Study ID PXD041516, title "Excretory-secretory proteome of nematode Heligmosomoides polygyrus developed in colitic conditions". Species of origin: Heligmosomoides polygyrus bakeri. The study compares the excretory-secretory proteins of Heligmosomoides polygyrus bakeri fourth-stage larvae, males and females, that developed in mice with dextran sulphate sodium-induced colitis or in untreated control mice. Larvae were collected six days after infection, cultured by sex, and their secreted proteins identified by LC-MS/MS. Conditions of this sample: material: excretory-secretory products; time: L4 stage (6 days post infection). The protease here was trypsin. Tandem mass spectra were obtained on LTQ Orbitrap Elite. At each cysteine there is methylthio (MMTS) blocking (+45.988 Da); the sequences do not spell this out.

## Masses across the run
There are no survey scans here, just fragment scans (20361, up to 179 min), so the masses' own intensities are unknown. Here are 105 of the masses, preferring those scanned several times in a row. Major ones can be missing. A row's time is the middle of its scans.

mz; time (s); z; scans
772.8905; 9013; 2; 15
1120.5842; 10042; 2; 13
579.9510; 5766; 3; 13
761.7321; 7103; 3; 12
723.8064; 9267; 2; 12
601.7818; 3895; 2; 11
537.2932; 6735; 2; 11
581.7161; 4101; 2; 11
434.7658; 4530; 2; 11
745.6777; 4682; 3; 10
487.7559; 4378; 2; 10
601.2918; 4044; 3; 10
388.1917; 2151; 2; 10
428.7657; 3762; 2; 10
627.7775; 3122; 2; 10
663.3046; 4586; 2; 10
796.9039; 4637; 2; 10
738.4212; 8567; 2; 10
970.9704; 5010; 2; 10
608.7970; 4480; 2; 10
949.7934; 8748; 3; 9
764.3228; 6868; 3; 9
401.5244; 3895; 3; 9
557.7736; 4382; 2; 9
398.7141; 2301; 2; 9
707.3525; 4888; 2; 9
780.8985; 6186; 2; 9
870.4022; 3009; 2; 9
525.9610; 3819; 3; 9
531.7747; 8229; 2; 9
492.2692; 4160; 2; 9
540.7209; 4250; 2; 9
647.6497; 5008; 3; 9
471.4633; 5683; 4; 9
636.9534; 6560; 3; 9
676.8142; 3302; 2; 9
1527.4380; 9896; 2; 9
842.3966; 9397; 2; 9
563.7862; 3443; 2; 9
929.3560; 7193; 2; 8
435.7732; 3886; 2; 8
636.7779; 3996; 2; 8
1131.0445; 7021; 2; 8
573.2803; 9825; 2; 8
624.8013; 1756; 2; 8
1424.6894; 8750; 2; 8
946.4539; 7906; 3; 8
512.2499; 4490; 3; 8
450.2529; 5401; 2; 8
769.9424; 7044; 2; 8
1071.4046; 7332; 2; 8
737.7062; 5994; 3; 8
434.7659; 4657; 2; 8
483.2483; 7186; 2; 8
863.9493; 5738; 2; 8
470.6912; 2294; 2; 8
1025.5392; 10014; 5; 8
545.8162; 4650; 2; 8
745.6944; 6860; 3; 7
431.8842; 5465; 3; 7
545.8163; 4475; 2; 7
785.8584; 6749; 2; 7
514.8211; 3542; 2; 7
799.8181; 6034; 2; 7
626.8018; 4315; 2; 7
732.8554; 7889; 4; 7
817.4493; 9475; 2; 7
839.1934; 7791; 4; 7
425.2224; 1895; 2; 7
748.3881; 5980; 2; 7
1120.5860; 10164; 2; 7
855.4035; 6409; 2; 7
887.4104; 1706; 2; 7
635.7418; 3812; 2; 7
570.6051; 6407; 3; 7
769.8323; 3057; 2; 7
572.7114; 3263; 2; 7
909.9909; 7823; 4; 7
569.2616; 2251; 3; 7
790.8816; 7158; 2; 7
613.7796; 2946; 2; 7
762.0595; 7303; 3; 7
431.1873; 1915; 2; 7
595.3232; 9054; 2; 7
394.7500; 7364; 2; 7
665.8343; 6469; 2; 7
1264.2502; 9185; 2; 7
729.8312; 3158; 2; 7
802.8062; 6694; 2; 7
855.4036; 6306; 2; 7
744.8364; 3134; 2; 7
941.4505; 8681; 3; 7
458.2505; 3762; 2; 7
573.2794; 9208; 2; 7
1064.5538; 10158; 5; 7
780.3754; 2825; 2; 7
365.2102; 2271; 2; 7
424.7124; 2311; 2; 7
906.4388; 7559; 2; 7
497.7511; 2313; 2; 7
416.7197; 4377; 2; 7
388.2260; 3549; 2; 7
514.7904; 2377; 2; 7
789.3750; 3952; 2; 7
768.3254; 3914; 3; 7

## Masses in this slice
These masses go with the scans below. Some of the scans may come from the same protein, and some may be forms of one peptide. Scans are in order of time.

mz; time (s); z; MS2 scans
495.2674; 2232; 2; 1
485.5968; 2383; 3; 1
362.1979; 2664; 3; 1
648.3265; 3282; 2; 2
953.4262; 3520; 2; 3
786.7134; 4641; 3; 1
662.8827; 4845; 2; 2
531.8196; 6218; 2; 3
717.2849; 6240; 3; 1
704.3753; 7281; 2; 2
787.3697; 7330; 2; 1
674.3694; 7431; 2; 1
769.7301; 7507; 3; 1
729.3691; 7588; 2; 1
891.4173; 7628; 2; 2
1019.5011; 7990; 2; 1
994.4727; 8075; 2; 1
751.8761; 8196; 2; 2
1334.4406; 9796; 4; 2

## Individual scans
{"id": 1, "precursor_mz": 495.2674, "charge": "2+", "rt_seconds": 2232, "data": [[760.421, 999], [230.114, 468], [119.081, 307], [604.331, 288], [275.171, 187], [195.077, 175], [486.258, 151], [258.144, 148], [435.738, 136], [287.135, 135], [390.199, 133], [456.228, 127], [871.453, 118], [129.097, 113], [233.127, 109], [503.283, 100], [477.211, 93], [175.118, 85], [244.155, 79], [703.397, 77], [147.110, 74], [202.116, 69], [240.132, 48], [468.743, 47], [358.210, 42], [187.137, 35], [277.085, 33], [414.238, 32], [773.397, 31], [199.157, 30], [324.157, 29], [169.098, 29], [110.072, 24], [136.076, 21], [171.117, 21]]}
Peptide: TQGVTLDQK
Certainty: 0.99
Protein: Peptidase_M13 domain-containing protein (HPBE_LOCUS19359, A0A3P8C7K1)
Peak identities:
y7 760.421
b2 230.114
y5 604.331
y2 275.171
precursor-H2O++ 486.258
y2-NH3 258.144
y8-H2O++ 435.738
b3 287.135
y3 390.199
y8-NH3 871.453
y4 503.283
y6 703.397
a2 202.116

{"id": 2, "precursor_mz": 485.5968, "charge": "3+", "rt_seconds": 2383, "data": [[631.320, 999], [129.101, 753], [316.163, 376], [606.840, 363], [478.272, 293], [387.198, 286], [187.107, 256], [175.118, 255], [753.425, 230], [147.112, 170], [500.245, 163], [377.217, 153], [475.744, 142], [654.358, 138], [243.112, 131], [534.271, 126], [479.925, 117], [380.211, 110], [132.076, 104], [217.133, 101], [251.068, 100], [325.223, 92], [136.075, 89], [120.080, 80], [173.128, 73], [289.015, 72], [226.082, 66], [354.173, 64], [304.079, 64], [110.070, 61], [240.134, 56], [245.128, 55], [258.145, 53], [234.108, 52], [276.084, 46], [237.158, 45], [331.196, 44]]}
Peptide: NQKEPVKPFPDR
Certainty: 0.99
Protein: Peptidase_M13 domain-containing protein (HPBE_LOCUS19359, A0A3P8C7K1)
Peak identities:
y5 631.320
y5++ 316.163
y10++ 606.840
y8++ 478.272
y3 387.198
y1 175.118
b4 500.245
y4 534.271
precursor-NH3+++ 479.925
y6++ 380.211
internal-PF-CO 217.133
internal-PVK 325.223
imm(F) 120.080
b2-NH3 226.082
b3-NH3 354.173
internal-KE-H2O 240.134
internal-PF 245.128
internal-KE 258.145

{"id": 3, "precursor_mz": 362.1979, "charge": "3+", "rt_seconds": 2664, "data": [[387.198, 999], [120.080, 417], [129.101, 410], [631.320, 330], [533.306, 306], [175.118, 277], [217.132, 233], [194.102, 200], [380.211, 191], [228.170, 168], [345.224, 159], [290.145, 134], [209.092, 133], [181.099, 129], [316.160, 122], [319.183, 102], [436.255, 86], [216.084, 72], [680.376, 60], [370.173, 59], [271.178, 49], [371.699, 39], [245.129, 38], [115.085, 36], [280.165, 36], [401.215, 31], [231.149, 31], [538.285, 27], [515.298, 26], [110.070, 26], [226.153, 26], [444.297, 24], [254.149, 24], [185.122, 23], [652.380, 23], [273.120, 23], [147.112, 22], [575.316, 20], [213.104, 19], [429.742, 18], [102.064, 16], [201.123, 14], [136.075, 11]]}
Against scan 2, the neutral mass is about 370.20 Da lighter. The peaks in common include that scan's y1, y3, y5, y5++ and y6++.
Peptide: EPVKPFPDR
Certainty: 0.95
Protein: Peptidase_M13 domain-containing protein (HPBE_LOCUS19359, A0A3P8C7K1)
Peak identities:
y3 387.198
imm(F) 120.080
y5 631.320
b5-H2O 533.306
y1 175.118
internal-PF-CO 217.132
y3++ 194.102
y6++ 380.211
internal-VK 228.170
y2 290.145
b2-H2O 209.092
y5++ 316.160
y8+++ 319.183
b4-H2O 436.255
b6-H2O 680.376
y3-NH3 370.173
y6-NH3++ 371.699
internal-PF 245.129
internal-KP 226.153
y2-NH3 273.120
y7++ 429.742

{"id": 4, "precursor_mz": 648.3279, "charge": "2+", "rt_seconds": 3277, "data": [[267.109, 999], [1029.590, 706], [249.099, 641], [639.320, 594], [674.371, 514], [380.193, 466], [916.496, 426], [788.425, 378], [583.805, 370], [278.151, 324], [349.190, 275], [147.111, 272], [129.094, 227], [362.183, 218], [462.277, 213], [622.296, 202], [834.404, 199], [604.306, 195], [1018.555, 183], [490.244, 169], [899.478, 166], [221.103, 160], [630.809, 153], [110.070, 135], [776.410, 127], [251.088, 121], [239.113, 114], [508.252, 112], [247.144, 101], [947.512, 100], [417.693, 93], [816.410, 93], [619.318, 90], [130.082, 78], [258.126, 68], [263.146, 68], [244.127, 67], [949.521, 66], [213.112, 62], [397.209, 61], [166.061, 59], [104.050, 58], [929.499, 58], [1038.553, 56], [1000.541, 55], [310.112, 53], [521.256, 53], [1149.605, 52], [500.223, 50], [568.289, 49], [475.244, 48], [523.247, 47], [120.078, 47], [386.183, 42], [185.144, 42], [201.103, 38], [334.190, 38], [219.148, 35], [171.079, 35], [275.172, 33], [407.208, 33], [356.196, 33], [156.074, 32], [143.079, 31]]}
Peptide: EHLQNPDIAMK
Certainty: 0.90
Protein: Stress-induced-phosphoprotein 1 (A0A183GEK3)
Peak identities:
b2 267.109
b2-H2O 249.099
precursor-H2O++ 639.320
b3 380.193
y10++ 583.805
y2 278.151
y3 349.190
y1 147.111
b3-H2O 362.183
y4 462.277
b5 622.296
b4-H2O 490.244
imm(H) 110.070
a2 239.113
b4 508.252
b7++ 417.693
internal-PDIA 397.209
internal-LQN 356.196

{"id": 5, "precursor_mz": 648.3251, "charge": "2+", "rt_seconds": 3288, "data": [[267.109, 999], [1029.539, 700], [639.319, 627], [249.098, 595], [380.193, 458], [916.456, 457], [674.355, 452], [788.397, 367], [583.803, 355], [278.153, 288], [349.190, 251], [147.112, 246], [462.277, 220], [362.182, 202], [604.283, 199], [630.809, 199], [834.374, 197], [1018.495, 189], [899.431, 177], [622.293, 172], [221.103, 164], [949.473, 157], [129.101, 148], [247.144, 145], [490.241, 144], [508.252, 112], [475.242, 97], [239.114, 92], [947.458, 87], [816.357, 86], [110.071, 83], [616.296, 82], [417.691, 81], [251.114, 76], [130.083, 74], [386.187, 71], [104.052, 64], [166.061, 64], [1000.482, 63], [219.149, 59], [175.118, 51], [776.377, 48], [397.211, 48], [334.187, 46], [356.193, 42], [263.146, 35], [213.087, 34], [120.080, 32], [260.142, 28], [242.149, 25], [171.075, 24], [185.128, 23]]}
The same precursor as scan 4 and at about the same time. Recurring here: that scan's b4, b5, b7++, y1, y2, y3, y4 and y10++.
Peptide: EHLQNPDIAMK
Certainty: 0.99
Protein: Stress-induced-phosphoprotein 1 (A0A183GEK3)
Peak identities:
b2 267.109
y9 1029.539
precursor-H2O++ 639.319
b2-H2O 249.098
b3 380.193
y8 916.456
y6 674.355
y7 788.397
y10++ 583.803
y2 278.153
y3 349.190
y1 147.112
y4 462.277
b3-H2O 362.182
b5-H2O 604.283
b7 834.374
b9 1018.495
y8-NH3 899.431
b5 622.293
y1-H2O 129.101
b4-H2O 490.241
b4 508.252
a2 239.114
b8 947.458
b7-H2O 816.357
imm(H) 110.071
b7++ 417.691
y7-NH3++ 386.187
imm(M) 104.052
b9-H2O 1000.482
internal-PDIA 397.211
internal-LQN 356.193
internal-PD 213.087
y2-H2O 260.142
internal-LQ 242.149
internal-IA 185.128

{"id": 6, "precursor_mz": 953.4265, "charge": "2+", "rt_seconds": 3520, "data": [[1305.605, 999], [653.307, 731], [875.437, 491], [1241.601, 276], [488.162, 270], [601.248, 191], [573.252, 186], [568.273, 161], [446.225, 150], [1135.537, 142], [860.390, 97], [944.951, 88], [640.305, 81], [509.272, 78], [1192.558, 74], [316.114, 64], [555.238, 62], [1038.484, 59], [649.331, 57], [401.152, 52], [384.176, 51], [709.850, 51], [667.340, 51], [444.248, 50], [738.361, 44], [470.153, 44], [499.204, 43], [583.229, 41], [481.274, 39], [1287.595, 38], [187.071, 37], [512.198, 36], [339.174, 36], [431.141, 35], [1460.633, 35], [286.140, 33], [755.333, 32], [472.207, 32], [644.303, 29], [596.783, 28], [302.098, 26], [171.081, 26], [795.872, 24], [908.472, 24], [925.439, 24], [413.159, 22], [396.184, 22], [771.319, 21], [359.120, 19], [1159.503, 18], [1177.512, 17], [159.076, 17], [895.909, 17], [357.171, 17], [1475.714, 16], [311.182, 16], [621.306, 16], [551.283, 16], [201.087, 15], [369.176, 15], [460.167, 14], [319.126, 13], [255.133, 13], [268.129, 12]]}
Peptide: DAEDGLP[Oxidation]GPP[Oxidation]GLDGHP[Oxidation]GEK
Certainty: 0.75
Competing matches: other [0.25]
Protein: Collagen triple helix repeat protein (HPBE_LOCUS23257, A0A183GKN8), if the peptide is right
Peak identities:
y13 1305.605
y13++ 653.307
b5 488.162
b6 601.248
a6 573.252
y11++ 568.273
y4 446.225
y11 1135.537
y17++ 860.390
y6 640.305
y12 1192.558
b3 316.114
y10 1038.484
y14++ 709.850
y15++ 738.361
b5-H2O 470.153
y13-H2O 1287.595
b2 187.071
b4 431.141
b15 1460.633
internal-DGL 286.140
y7 755.333
y13-H2O++ 644.303
y12++ 596.783
internal-EDG 302.098
y16++ 795.872
y9 925.439
b8 771.319
a2 159.076
y18++ 895.909
y15 1475.714
internal-P[Oxidation]GPP[Oxidation]GL 551.283
internal-AE 201.087
a5 460.167
internal-P[Oxidation]GP 268.129

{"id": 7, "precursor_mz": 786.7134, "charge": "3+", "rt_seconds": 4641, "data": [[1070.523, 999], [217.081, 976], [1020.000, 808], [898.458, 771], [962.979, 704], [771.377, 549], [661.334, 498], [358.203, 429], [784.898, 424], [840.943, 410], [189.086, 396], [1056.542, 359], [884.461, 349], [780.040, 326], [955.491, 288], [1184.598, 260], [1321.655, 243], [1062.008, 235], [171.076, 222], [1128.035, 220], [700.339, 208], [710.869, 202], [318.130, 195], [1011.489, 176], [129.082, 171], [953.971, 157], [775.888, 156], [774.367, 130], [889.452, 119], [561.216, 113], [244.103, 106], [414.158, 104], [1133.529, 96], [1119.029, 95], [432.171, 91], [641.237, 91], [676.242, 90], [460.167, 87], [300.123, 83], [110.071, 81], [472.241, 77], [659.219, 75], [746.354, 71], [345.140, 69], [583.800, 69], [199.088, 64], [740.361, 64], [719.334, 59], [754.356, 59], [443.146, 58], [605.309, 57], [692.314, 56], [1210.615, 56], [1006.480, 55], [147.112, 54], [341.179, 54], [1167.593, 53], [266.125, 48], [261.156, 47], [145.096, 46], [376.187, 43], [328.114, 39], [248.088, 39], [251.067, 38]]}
Peptide: TDTNEDIFVHQTAIANNNPNK at M+2
Certainty: 0.99
Protein: CSD_1 domain-containing protein (A0A183FJ19)
Peak identities:
y19++ 1070.523
b2 217.081
y18++ 1020.000
y16++ 898.458
y17++ 962.979
y7 771.377
y12++ 661.334
y3 358.203
y15++ 840.943
a2 189.086
y10 1056.542
y8 884.461
precursor-H2O+++ 780.040
y9 955.491
y11 1184.598
y12 1321.655
y19-NH3++ 1062.008
y20++ 1128.035
y6 700.339
y13++ 710.869
b3 318.130
y18-NH3++ 1011.489
y17-H2O++ 953.971
y14-NH3++ 775.888
y16-H2O++ 889.452
b5 561.216
b4-H2O 414.158
y20-H2O++ 1119.029
b4 432.171
b6 676.242
internal-DTNE 460.167
b3-H2O 300.123
imm(H) 110.071
b6-NH3 659.219
internal-TNE 345.140
y11-H2O++ 583.800
y7-NH3 754.356
b12-H2O++ 692.314
y1 147.112
y3-NH3 341.179
internal-HQ 266.125
y2 261.156
internal-DIF 376.187

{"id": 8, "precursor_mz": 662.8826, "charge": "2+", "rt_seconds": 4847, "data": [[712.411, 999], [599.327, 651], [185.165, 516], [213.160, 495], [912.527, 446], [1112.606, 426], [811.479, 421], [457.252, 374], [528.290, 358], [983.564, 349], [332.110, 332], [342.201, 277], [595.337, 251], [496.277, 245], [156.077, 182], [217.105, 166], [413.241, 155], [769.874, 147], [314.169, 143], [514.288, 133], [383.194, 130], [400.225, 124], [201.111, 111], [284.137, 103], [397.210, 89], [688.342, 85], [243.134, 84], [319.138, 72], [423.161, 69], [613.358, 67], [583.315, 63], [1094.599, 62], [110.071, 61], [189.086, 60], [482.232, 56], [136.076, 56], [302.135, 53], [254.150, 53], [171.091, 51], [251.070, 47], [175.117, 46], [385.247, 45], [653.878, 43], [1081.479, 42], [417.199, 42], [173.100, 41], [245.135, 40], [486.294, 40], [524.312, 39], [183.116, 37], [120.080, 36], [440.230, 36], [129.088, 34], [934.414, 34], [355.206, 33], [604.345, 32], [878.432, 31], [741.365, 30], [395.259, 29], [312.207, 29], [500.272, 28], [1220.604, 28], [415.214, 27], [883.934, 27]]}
Peptide: VLEATVIAAGPGAR
Certainty: 0.99
Protein: 10 kDa heat shock protein, mitochondrial (HPBE_LOCUS7352, A0A183FJW3)
Peak identities:
y8 712.411
y7 599.327
a2 185.165
b2 213.160
y10 912.527
y12 1112.606
y9 811.479
y5 457.252
y6 528.290
y11 983.564
b3 342.201
b5-H2O 496.277
b4 413.241
internal-LEA 314.169
b5 514.288
internal-LE 243.134
b6 613.358
y12-H2O 1094.599
internal-EAT 302.135
y1 175.117
a4 385.247
precursor-H2O++ 653.878
a5 486.294
y5-NH3 440.230
y13-H2O++ 604.345

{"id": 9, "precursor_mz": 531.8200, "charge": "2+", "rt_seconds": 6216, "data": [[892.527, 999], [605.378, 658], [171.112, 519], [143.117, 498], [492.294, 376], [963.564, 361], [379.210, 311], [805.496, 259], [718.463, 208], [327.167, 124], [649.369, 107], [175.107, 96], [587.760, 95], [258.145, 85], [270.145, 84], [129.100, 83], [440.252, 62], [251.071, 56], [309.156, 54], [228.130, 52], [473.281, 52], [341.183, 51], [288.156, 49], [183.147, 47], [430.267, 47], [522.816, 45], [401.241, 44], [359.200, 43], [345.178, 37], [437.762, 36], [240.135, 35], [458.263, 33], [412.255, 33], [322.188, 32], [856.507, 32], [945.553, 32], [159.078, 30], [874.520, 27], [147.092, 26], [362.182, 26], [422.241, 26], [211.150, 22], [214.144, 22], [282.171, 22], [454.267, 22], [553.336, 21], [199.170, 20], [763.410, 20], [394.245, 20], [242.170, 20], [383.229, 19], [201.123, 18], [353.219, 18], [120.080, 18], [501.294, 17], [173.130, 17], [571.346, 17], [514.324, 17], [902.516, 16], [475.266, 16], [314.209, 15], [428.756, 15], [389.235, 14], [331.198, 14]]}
Peptide: VASSILIGFR
Certainty: 0.99
Protein: Peptidase_M13 domain-containing protein (HPBE_LOCUS19359, A0A3P8C7K1)
Peak identities:
y8 892.527
y5 605.378
b2 171.112
a2 143.117
y4 492.294
y9 963.564
y3 379.210
y7 805.496
y6 718.463
b4-H2O 327.167
b3 258.145
internal-SSI-H2O 270.145
b5-H2O 440.252
y9-H2O++ 473.281
internal-SSI 288.156
a5 430.267
precursor-H2O++ 522.816
internal-SSIL 401.241
b4 345.178
y8-H2O++ 437.762
b3-H2O 240.135
b5 458.263
y2 322.188
y9-H2O 945.553
internal-AS 159.078
y8-H2O 874.520
y3-NH3 362.182
b6-H2O 553.336
y7-H2O++ 394.245
internal-SI 201.123
imm(F) 120.080
internal-SI-CO 173.130
b6 571.346
y4-NH3 475.266
internal-SIL 314.209

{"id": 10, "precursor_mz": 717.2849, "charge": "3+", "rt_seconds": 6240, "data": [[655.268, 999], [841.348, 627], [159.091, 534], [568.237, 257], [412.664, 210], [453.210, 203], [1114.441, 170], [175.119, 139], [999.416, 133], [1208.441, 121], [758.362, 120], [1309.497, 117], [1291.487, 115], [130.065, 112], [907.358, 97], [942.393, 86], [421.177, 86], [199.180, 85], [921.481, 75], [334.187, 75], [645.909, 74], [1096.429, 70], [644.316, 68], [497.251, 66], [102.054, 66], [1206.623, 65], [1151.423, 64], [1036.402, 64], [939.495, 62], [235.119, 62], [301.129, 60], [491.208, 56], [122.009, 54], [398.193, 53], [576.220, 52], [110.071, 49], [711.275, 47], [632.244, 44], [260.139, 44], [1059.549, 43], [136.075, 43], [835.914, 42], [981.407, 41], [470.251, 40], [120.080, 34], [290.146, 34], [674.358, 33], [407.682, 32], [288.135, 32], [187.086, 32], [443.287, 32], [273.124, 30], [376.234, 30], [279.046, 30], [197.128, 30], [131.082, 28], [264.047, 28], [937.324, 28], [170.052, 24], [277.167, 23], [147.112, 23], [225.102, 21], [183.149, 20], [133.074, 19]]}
Peptide: VPHYFNCEDGTWSDYDR
Certainty: 0.99
Protein: Sushi domain-containing protein (HPBE_LOCUS7929, A0A183FL41)
Peak identities:
y5 655.268
y6 841.348
imm(W) 159.091
y4 568.237
y6-NH3++ 412.664
y3 453.210
y9 1114.441
y1 175.119
y8 999.416
b10 1208.441
b6 758.362
b11 1309.497
b11-H2O 1291.487
b7 907.358
y7 942.393
y6++ 421.177
b3 334.187
y9-H2O 1096.429
b5 644.316
b4 497.251
imm(E) 102.054
b9 1151.423
b8 1036.402
internal-PH 235.119
internal-HY 301.129
y8-H2O++ 491.208
b9++ 576.220
imm(H) 110.071
precursor-H2O+++ 711.275
internal-TW-CO 260.139
imm(Y) 136.075
y8-H2O 981.407
imm(F) 120.080
y2 290.146
internal-TW 288.135
internal-CE 279.046
b2 197.128
internal-NC 264.047

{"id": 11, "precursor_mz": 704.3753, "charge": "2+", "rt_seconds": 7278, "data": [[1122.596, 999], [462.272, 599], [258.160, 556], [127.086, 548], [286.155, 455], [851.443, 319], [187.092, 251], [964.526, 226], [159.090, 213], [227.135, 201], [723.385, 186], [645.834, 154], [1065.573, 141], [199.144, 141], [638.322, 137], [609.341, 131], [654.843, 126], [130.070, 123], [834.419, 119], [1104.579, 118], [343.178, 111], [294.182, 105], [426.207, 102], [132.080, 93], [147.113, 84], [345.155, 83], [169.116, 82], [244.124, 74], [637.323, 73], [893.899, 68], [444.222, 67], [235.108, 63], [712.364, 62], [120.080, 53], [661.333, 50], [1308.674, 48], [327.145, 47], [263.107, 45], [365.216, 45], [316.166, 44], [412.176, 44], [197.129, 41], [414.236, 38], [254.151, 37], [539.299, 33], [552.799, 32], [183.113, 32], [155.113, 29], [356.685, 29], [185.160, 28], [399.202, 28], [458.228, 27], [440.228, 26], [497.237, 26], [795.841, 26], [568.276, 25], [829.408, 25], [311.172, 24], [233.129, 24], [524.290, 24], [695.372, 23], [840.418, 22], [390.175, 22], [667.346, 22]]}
Peptide: VWGTIQNFPAFK
Certainty: 0.99
Protein: Peptidase_M13 domain-containing protein (HPBE_LOCUS19359, A0A3P8C7K1)
Peak identities:
y10 1122.596
y4 462.272
a2 258.160
b2 286.155
y7 851.443
y8 964.526
imm(W) 159.090
y6 723.385
y11-H2O++ 645.834
y9 1065.573
y5 609.341
y11++ 654.843
y7-NH3 834.419
y10-H2O 1104.579
b3 343.178
y2 294.182
y1 147.113
internal-WGT 345.155
b4 444.222
imm(F) 120.080
y11 1308.674
internal-WGT-H2O 327.145
y3 365.216
internal-FPA 316.166
b5-H2O 539.299
y10-H2O++ 552.799
y9-H2O++ 524.290
precursor-H2O++ 695.372
internal-QNF 390.175

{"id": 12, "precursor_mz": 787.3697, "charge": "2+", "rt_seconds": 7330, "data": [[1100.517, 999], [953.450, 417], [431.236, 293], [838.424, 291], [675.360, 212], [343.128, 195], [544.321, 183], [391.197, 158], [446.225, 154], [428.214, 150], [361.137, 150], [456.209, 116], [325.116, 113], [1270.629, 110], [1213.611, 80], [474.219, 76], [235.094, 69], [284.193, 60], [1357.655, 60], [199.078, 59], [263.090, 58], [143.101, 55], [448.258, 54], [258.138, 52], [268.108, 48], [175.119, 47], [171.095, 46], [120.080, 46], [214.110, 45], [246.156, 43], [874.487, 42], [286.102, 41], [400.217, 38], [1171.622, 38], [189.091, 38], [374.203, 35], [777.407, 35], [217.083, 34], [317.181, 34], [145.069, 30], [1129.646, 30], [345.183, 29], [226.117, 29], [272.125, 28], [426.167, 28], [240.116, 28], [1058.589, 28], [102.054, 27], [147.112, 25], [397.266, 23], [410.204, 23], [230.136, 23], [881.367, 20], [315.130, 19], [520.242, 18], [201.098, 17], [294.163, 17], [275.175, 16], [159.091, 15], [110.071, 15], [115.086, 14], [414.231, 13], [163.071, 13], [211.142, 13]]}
Peptide: ESSGIFDYMIGQAR
Certainty: 0.99
Protein: Protein disulfide-isomerase (HPBE_LOCUS6143, A0A183FHB8)
Peak identities:
y9 1100.517
y8 953.450
y4 431.236
y7 838.424
y6 675.360
b4-H2O 343.128
y5 544.321
a5 446.225
b4 361.137
b5-H2O 456.209
y11 1270.629
y10 1213.611
b5 474.219
y12 1357.655
y1 175.119
imm(F) 120.080
y2 246.156
b3-H2O 286.102
b2 217.083
internal-FDY 426.167
a1 102.054
b8-H2O 881.367

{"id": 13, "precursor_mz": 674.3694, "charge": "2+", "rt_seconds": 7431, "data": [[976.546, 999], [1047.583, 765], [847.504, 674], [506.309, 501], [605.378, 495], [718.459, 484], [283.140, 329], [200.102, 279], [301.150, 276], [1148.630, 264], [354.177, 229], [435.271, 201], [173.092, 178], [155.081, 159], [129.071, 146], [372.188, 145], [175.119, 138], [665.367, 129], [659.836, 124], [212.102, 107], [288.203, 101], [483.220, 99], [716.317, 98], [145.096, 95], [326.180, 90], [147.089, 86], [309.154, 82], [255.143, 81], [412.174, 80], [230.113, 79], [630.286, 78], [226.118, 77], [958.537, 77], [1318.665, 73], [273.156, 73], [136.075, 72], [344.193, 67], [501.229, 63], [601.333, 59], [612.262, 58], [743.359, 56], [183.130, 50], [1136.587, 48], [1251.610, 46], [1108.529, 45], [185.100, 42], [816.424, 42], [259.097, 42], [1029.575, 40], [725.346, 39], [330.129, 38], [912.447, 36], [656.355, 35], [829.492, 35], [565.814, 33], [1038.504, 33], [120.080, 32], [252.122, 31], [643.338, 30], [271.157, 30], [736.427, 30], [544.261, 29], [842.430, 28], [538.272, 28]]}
Peptide: AGATAEELVAFIR
Certainty: 0.99
Protein: Protein disulfide-isomerase (HPBE_LOCUS6143, A0A183FHB8)
Peak identities:
y8 976.546
y9 1047.583
y7 847.504
y4 506.309
y5 605.378
y6 718.459
b4-H2O 283.140
b3 200.102
b4 301.150
y10 1148.630
b5-H2O 354.177
y3 435.271
internal-AT 173.092
internal-AT-H2O 155.081
b5 372.188
y1 175.119
precursor-H2O++ 665.367
internal-GAT-H2O 212.102
y2 288.203
b6-H2O 483.220
internal-AT-CO 145.096
internal-GAT 230.113
y8-H2O 958.537
a4 273.156
a5 344.193
b6 501.229
y11-H2O++ 601.333
b7-H2O 612.262
b8 743.359
y9-H2O 1029.575
b8-H2O 725.346
internal-AEE 330.129
y7-H2O 829.492
y10-H2O++ 565.814
imm(F) 120.080
b9 842.430

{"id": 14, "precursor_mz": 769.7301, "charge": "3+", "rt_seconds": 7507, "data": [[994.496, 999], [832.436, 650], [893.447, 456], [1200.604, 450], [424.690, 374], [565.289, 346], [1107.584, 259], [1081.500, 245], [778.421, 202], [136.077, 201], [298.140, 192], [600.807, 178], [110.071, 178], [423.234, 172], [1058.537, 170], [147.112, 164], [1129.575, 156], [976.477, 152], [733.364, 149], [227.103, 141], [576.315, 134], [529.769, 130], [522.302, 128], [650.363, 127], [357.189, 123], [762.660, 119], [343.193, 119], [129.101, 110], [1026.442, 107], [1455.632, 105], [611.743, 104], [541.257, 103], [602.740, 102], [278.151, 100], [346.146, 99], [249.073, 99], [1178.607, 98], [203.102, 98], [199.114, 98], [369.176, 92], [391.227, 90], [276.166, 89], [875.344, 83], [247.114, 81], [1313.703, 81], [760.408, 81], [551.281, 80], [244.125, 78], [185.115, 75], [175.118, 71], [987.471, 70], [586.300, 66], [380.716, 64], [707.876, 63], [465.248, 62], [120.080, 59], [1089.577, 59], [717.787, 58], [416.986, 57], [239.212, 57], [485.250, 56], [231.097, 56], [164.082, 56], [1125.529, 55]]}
Peptide: ISFHTFVPEAAITDQQVFTR
Certainty: 0.99
Protein: Peptidase_M13 domain-containing protein (HPBE_LOCUS19359, A0A3P8C7K1)
Peak identities:
y8 994.496
b7 832.436
y7 893.447
b11 1200.604
b10++ 565.289
y9 1107.584
y6 778.421
internal-PEA 298.140
b11++ 600.807
imm(H) 110.071
y3 423.234
b9 1058.537
b10 1129.575
y8-H2O 976.477
b6 733.364
internal-PE 227.103
b9++ 529.769
y4 522.302
y5 650.363
y10 1178.607
internal-PEAA 369.176
y2 276.166
b12 1313.703
y6-H2O 760.408
y1 175.118
b5 586.300
b13++ 707.876
b8++ 465.248
imm(F) 120.080
y9-H2O 1089.577
b4 485.250

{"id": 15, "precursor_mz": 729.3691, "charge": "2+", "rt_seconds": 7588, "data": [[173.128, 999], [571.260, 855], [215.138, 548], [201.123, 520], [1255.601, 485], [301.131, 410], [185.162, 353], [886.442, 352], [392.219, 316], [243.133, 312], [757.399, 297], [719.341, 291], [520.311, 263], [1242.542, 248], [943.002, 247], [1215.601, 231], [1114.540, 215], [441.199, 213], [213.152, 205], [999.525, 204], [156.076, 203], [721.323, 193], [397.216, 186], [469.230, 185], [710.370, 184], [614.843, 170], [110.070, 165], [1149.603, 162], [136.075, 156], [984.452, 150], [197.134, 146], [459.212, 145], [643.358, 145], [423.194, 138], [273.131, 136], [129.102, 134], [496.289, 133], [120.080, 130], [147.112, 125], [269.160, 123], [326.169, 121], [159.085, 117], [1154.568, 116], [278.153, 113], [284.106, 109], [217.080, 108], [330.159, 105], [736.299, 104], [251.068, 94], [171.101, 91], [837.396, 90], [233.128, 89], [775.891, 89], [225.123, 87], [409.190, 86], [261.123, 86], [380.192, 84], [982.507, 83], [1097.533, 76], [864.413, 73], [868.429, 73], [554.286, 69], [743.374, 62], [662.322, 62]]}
Peptide: ELTDLENFVQLH
Certainty: 0.99
Protein: Protein disulfide-isomerase (HPBE_LOCUS6143, A0A183FHB8)
Peak identities:
a2 215.138
y7 886.442
b2 243.133
y6 757.399
y10 1215.601
y9 1114.540
b4-H2O 441.199
y8 999.525
y1 156.076
y3 397.216
imm(H) 110.070
b4 459.212
y5 643.358
y4 496.289
imm(F) 120.080
y2 269.160
b3-H2O 326.169
b2-H2O 225.123
y3-NH3 380.192
y8-NH3 982.507
y9-NH3 1097.533
y7-H2O 868.429
b5-H2O 554.286

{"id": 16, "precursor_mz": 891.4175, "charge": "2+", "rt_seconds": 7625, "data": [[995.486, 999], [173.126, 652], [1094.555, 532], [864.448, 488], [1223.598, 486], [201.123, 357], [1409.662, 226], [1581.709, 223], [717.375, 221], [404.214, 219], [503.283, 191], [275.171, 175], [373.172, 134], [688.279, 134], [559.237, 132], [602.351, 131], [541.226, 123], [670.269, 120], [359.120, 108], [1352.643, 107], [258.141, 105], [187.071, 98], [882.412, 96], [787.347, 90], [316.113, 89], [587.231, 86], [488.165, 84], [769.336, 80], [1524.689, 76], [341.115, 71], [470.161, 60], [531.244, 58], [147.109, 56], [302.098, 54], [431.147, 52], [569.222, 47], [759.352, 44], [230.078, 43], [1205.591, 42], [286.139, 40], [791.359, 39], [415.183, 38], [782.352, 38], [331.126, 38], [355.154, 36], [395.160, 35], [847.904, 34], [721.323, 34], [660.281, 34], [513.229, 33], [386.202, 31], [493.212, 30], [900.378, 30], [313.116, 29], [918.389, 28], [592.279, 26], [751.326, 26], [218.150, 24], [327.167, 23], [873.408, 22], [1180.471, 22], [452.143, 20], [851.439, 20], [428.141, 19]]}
Peptide: SLGDGEEVMFDVVEGAK
Certainty: 0.99
Protein: CSD_1 domain-containing protein (A0A183FJ19)
Peak identities:
y9 995.486
a2 173.126
y10 1094.555
y8 864.448
y11 1223.598
b2 201.123
y13 1409.662
y15 1581.709
y7 717.375
y4 404.214
y5 503.283
y3 275.171
b4 373.172
b7 688.279
b6 559.237
y6 602.351
b6-H2O 541.226
b7-H2O 670.269
internal-GDGE 359.120
y12 1352.643
internal-GE 187.071
precursor-H2O++ 882.412
b8 787.347
internal-GEE 316.113
b8-H2O 769.336
y14 1524.689
a6 531.244
internal-DGE 302.098
a8 759.352
internal-GDG 230.078
y11-H2O 1205.591
internal-LGD 286.139
y15++ 791.359
internal-GEEV 415.183
y15-H2O++ 782.352
y16++ 847.904
a7 660.281
y4-H2O 386.202
internal-VMFD 493.212
b9-H2O 900.378
b9 918.389
y2 218.150

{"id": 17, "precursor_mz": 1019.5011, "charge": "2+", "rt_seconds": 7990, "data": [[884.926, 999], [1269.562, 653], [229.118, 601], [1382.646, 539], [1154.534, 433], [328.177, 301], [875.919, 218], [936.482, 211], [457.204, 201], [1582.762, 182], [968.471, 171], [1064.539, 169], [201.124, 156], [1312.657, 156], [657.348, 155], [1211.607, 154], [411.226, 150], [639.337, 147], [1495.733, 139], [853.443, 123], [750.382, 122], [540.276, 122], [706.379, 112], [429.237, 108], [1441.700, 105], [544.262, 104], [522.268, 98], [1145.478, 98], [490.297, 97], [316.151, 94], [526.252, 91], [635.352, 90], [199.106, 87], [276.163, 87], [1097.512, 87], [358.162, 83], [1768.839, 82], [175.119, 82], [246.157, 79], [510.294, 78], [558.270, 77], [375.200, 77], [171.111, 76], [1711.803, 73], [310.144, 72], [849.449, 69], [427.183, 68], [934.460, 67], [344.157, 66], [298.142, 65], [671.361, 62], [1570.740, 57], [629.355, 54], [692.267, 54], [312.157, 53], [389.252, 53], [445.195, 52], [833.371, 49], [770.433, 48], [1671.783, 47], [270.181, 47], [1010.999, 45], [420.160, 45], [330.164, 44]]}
Peptide: LGVPTEETFQSVDLFEAR
Certainty: 0.90
Protein: Calponin-homology (CH) domain-containing protein (HPBE_LOCUS17344, A0A183G6K9)
Peak identities:
y15++ 884.926
y15-H2O++ 875.919
y8 936.482
y9 1064.539
y11 1312.657
y10 1211.607
y6 750.382
y12 1441.700
y4 522.268
y5 635.352
y15 1768.839
y1 175.119
y2 246.157
y3 375.200
b2 171.111
y7 849.449
y16++ 934.460
y13 1570.740
y14 1671.783
b3 270.181
precursor-NH3++ 1010.999

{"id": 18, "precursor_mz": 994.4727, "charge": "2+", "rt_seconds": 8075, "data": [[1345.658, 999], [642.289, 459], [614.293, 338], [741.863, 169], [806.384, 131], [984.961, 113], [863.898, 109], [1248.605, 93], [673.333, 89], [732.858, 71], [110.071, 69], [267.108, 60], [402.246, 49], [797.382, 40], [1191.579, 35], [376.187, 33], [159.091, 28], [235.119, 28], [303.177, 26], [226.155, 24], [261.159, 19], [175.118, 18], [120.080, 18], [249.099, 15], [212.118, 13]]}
Peptide: FLDEHPGGCEVLLEVAGR at M+1
Certainty: 0.99
Protein: Cytochrome b5 (HPBE_LOCUS849, A0A183F3V6)
Peak identities:
y13 1345.658
b5 642.289
a5 614.293
y14++ 741.863
y15++ 806.384
precursor-H2O++ 984.961
y16++ 863.898
y12 1248.605
y13++ 673.333
y14-H2O++ 732.858
imm(H) 110.071
internal-EH 267.108
y4 402.246
y15-H2O++ 797.382
y11 1191.579
b3 376.187
internal-HP 235.119
y3 303.177
b2 261.159
y1 175.118
imm(F) 120.080
internal-EH-H2O 249.099

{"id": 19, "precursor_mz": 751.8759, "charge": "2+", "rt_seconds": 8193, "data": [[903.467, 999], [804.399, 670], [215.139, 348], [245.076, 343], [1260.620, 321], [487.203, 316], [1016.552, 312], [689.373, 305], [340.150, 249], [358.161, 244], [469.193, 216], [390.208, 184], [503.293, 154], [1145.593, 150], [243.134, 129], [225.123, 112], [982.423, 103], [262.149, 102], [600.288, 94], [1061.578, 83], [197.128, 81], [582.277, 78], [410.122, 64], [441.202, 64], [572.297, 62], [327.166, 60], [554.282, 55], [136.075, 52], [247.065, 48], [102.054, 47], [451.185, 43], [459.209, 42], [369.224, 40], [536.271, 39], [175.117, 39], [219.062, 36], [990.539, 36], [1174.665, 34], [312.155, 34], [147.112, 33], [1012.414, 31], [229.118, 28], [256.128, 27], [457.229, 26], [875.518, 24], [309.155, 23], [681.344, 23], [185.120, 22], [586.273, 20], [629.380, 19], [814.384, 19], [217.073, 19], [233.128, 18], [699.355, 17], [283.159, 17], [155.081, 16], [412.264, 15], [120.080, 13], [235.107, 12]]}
Peptide: ELDEIVDWIQSR
Certainty: 0.99
Protein: Protein disulfide-isomerase (HPBE_LOCUS6143, A0A183FHB8)
Peak identities:
y7 903.467
y6 804.399
a2 215.139
internal-DE 245.076
y10 1260.620
b4 487.203
y8 1016.552
y5 689.373
b3-H2O 340.150
b3 358.161
b4-H2O 469.193
y3 390.208
y4 503.293
y9 1145.593
b2 243.134
b2-H2O 225.123
y2 262.149
b5 600.288
b5-H2O 582.277
a1 102.054
a4 459.209
y1 175.117
internal-LD 229.118
internal-DEIV 457.229
b6-H2O 681.344
b7 814.384
b6 699.355

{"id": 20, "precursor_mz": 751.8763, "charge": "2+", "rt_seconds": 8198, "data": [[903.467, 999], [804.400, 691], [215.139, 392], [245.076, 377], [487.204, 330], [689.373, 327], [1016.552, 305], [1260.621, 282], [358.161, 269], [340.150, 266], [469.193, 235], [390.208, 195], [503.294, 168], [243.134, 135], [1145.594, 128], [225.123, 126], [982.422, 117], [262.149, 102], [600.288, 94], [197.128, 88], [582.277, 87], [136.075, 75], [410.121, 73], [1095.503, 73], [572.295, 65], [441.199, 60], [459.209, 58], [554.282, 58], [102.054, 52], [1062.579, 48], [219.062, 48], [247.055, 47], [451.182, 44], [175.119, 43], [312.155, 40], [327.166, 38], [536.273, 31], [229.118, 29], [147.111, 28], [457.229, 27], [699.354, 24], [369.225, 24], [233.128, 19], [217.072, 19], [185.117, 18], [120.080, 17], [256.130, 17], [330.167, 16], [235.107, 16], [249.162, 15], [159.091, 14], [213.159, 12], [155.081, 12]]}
Same precursor as scan 19 and at about the same time. Shared peaks include scan 19's y3, y4, y5, y6, y7, y8, y9 and y10.
Peptide: ELDEIVDWIQSR
Certainty: 0.99
Protein: Protein disulfide-isomerase (HPBE_LOCUS6143, A0A183FHB8)
Peak identities:
y7 903.467
y6 804.400
a2 215.139
internal-DE 245.076
b4 487.204
y5 689.373
y8 1016.552
y10 1260.621
b3 358.161
b3-H2O 340.150
b4-H2O 469.193
y3 390.208
y4 503.294
b2 243.134
y9 1145.594
b2-H2O 225.123
y2 262.149
b5 600.288
b5-H2O 582.277
a5 572.295
a4 459.209
a1 102.054
y1 175.119
internal-LD 229.118
internal-DEIV 457.229
b6 699.354
a3 330.167
imm(W) 159.091
internal-IV 213.159

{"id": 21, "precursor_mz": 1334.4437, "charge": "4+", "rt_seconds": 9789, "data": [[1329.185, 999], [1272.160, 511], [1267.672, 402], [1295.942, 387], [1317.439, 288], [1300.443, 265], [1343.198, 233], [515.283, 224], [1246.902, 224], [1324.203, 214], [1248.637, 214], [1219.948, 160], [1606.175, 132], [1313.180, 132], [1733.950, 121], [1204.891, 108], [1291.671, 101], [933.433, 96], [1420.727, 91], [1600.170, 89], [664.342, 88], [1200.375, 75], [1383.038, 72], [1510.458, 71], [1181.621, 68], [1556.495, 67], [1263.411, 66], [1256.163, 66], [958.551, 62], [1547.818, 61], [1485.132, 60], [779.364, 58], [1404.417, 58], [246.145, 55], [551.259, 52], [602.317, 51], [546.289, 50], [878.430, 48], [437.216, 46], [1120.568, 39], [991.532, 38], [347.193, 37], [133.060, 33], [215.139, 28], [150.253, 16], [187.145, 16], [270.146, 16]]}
Peptide: no reliable match

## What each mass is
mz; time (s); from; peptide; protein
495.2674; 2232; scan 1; TQGVTLDQK; Peptidase_M13 domain-containing protein (A0A3P8C7K1)
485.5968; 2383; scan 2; NQKEPVKPFPDR; Peptidase_M13 domain-containing protein (A0A3P8C7K1)
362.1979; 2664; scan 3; EPVKPFPDR; Peptidase_M13 domain-containing protein (A0A3P8C7K1)
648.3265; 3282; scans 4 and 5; EHLQNPDIAMK; Stress-induced-phosphoprotein 1 (A0A183GEK3)
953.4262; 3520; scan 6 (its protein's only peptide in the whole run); DAEDGLP[Oxidation]GPP[Oxidation]GLDGHP[Oxidation]GEK (uncertain); Collagen triple helix repeat protein (A0A183GKN8), if the peptide is right (rests on one peptide)
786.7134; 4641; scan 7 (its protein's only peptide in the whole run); TDTNEDIFVHQTAIANNNPNK at M+2; CSD_1 domain-containing protein (A0A183FJ19) (rests on one peptide)
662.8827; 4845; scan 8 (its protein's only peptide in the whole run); VLEATVIAAGPGAR; 10 kDa heat shock protein, mitochondrial (A0A183FJW3) (rests on one peptide)
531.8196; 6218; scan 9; VASSILIGFR; Peptidase_M13 domain-containing protein (A0A3P8C7K1)
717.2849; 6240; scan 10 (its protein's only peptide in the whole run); VPHYFNCEDGTWSDYDR; Sushi domain-containing protein (A0A183FL41) (rests on one peptide)
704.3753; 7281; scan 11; VWGTIQNFPAFK; Peptidase_M13 domain-containing protein (A0A3P8C7K1)
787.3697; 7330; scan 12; ESSGIFDYMIGQAR; Protein disulfide-isomerase (A0A183FHB8)
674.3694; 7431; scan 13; AGATAEELVAFIR; Protein disulfide-isomerase (A0A183FHB8)
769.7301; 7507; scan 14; ISFHTFVPEAAITDQQVFTR; Peptidase_M13 domain-containing protein (A0A3P8C7K1)
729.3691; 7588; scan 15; ELTDLENFVQLH; Protein disulfide-isomerase (A0A183FHB8)
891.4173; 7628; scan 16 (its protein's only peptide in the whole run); SLGDGEEVMFDVVEGAK; CSD_1 domain-containing protein (A0A183FJ19) (rests on one peptide)
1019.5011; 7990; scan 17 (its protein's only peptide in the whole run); LGVPTEETFQSVDLFEAR; Calponin-homology (CH) domain-containing protein (A0A183G6K9) (rests on one peptide)
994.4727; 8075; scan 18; FLDEHPGGCEVLLEVAGR at M+1; Cytochrome b5 (A0A183F3V6)
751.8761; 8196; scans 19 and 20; ELDEIVDWIQSR; Protein disulfide-isomerase (A0A183FHB8)
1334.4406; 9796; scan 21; unknown; -

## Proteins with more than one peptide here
- Scans 1, 2, 3, 9, 11 and 14: 6 peptides of Peptidase_M13 domain-containing protein (HPBE_LOCUS19359, A0A3P8C7K1). These scans cover residues 3-14, 92-100, 149-168, 251-260 and 537-548 of its 673 residues.
- Scans 7 and 16: 2 peptides of CSD_1 domain-containing protein (A0A183FJ19). These scans cover residues 40-60 and 64-80 of its 155 residues.
- Scans 12, 13, 15, 19 and 20: 4 peptides of Protein disulfide-isomerase (HPBE_LOCUS6143, A0A183FHB8). These scans cover residues 116-127, 231-244, 337-349 and 590-601 of its 612 residues.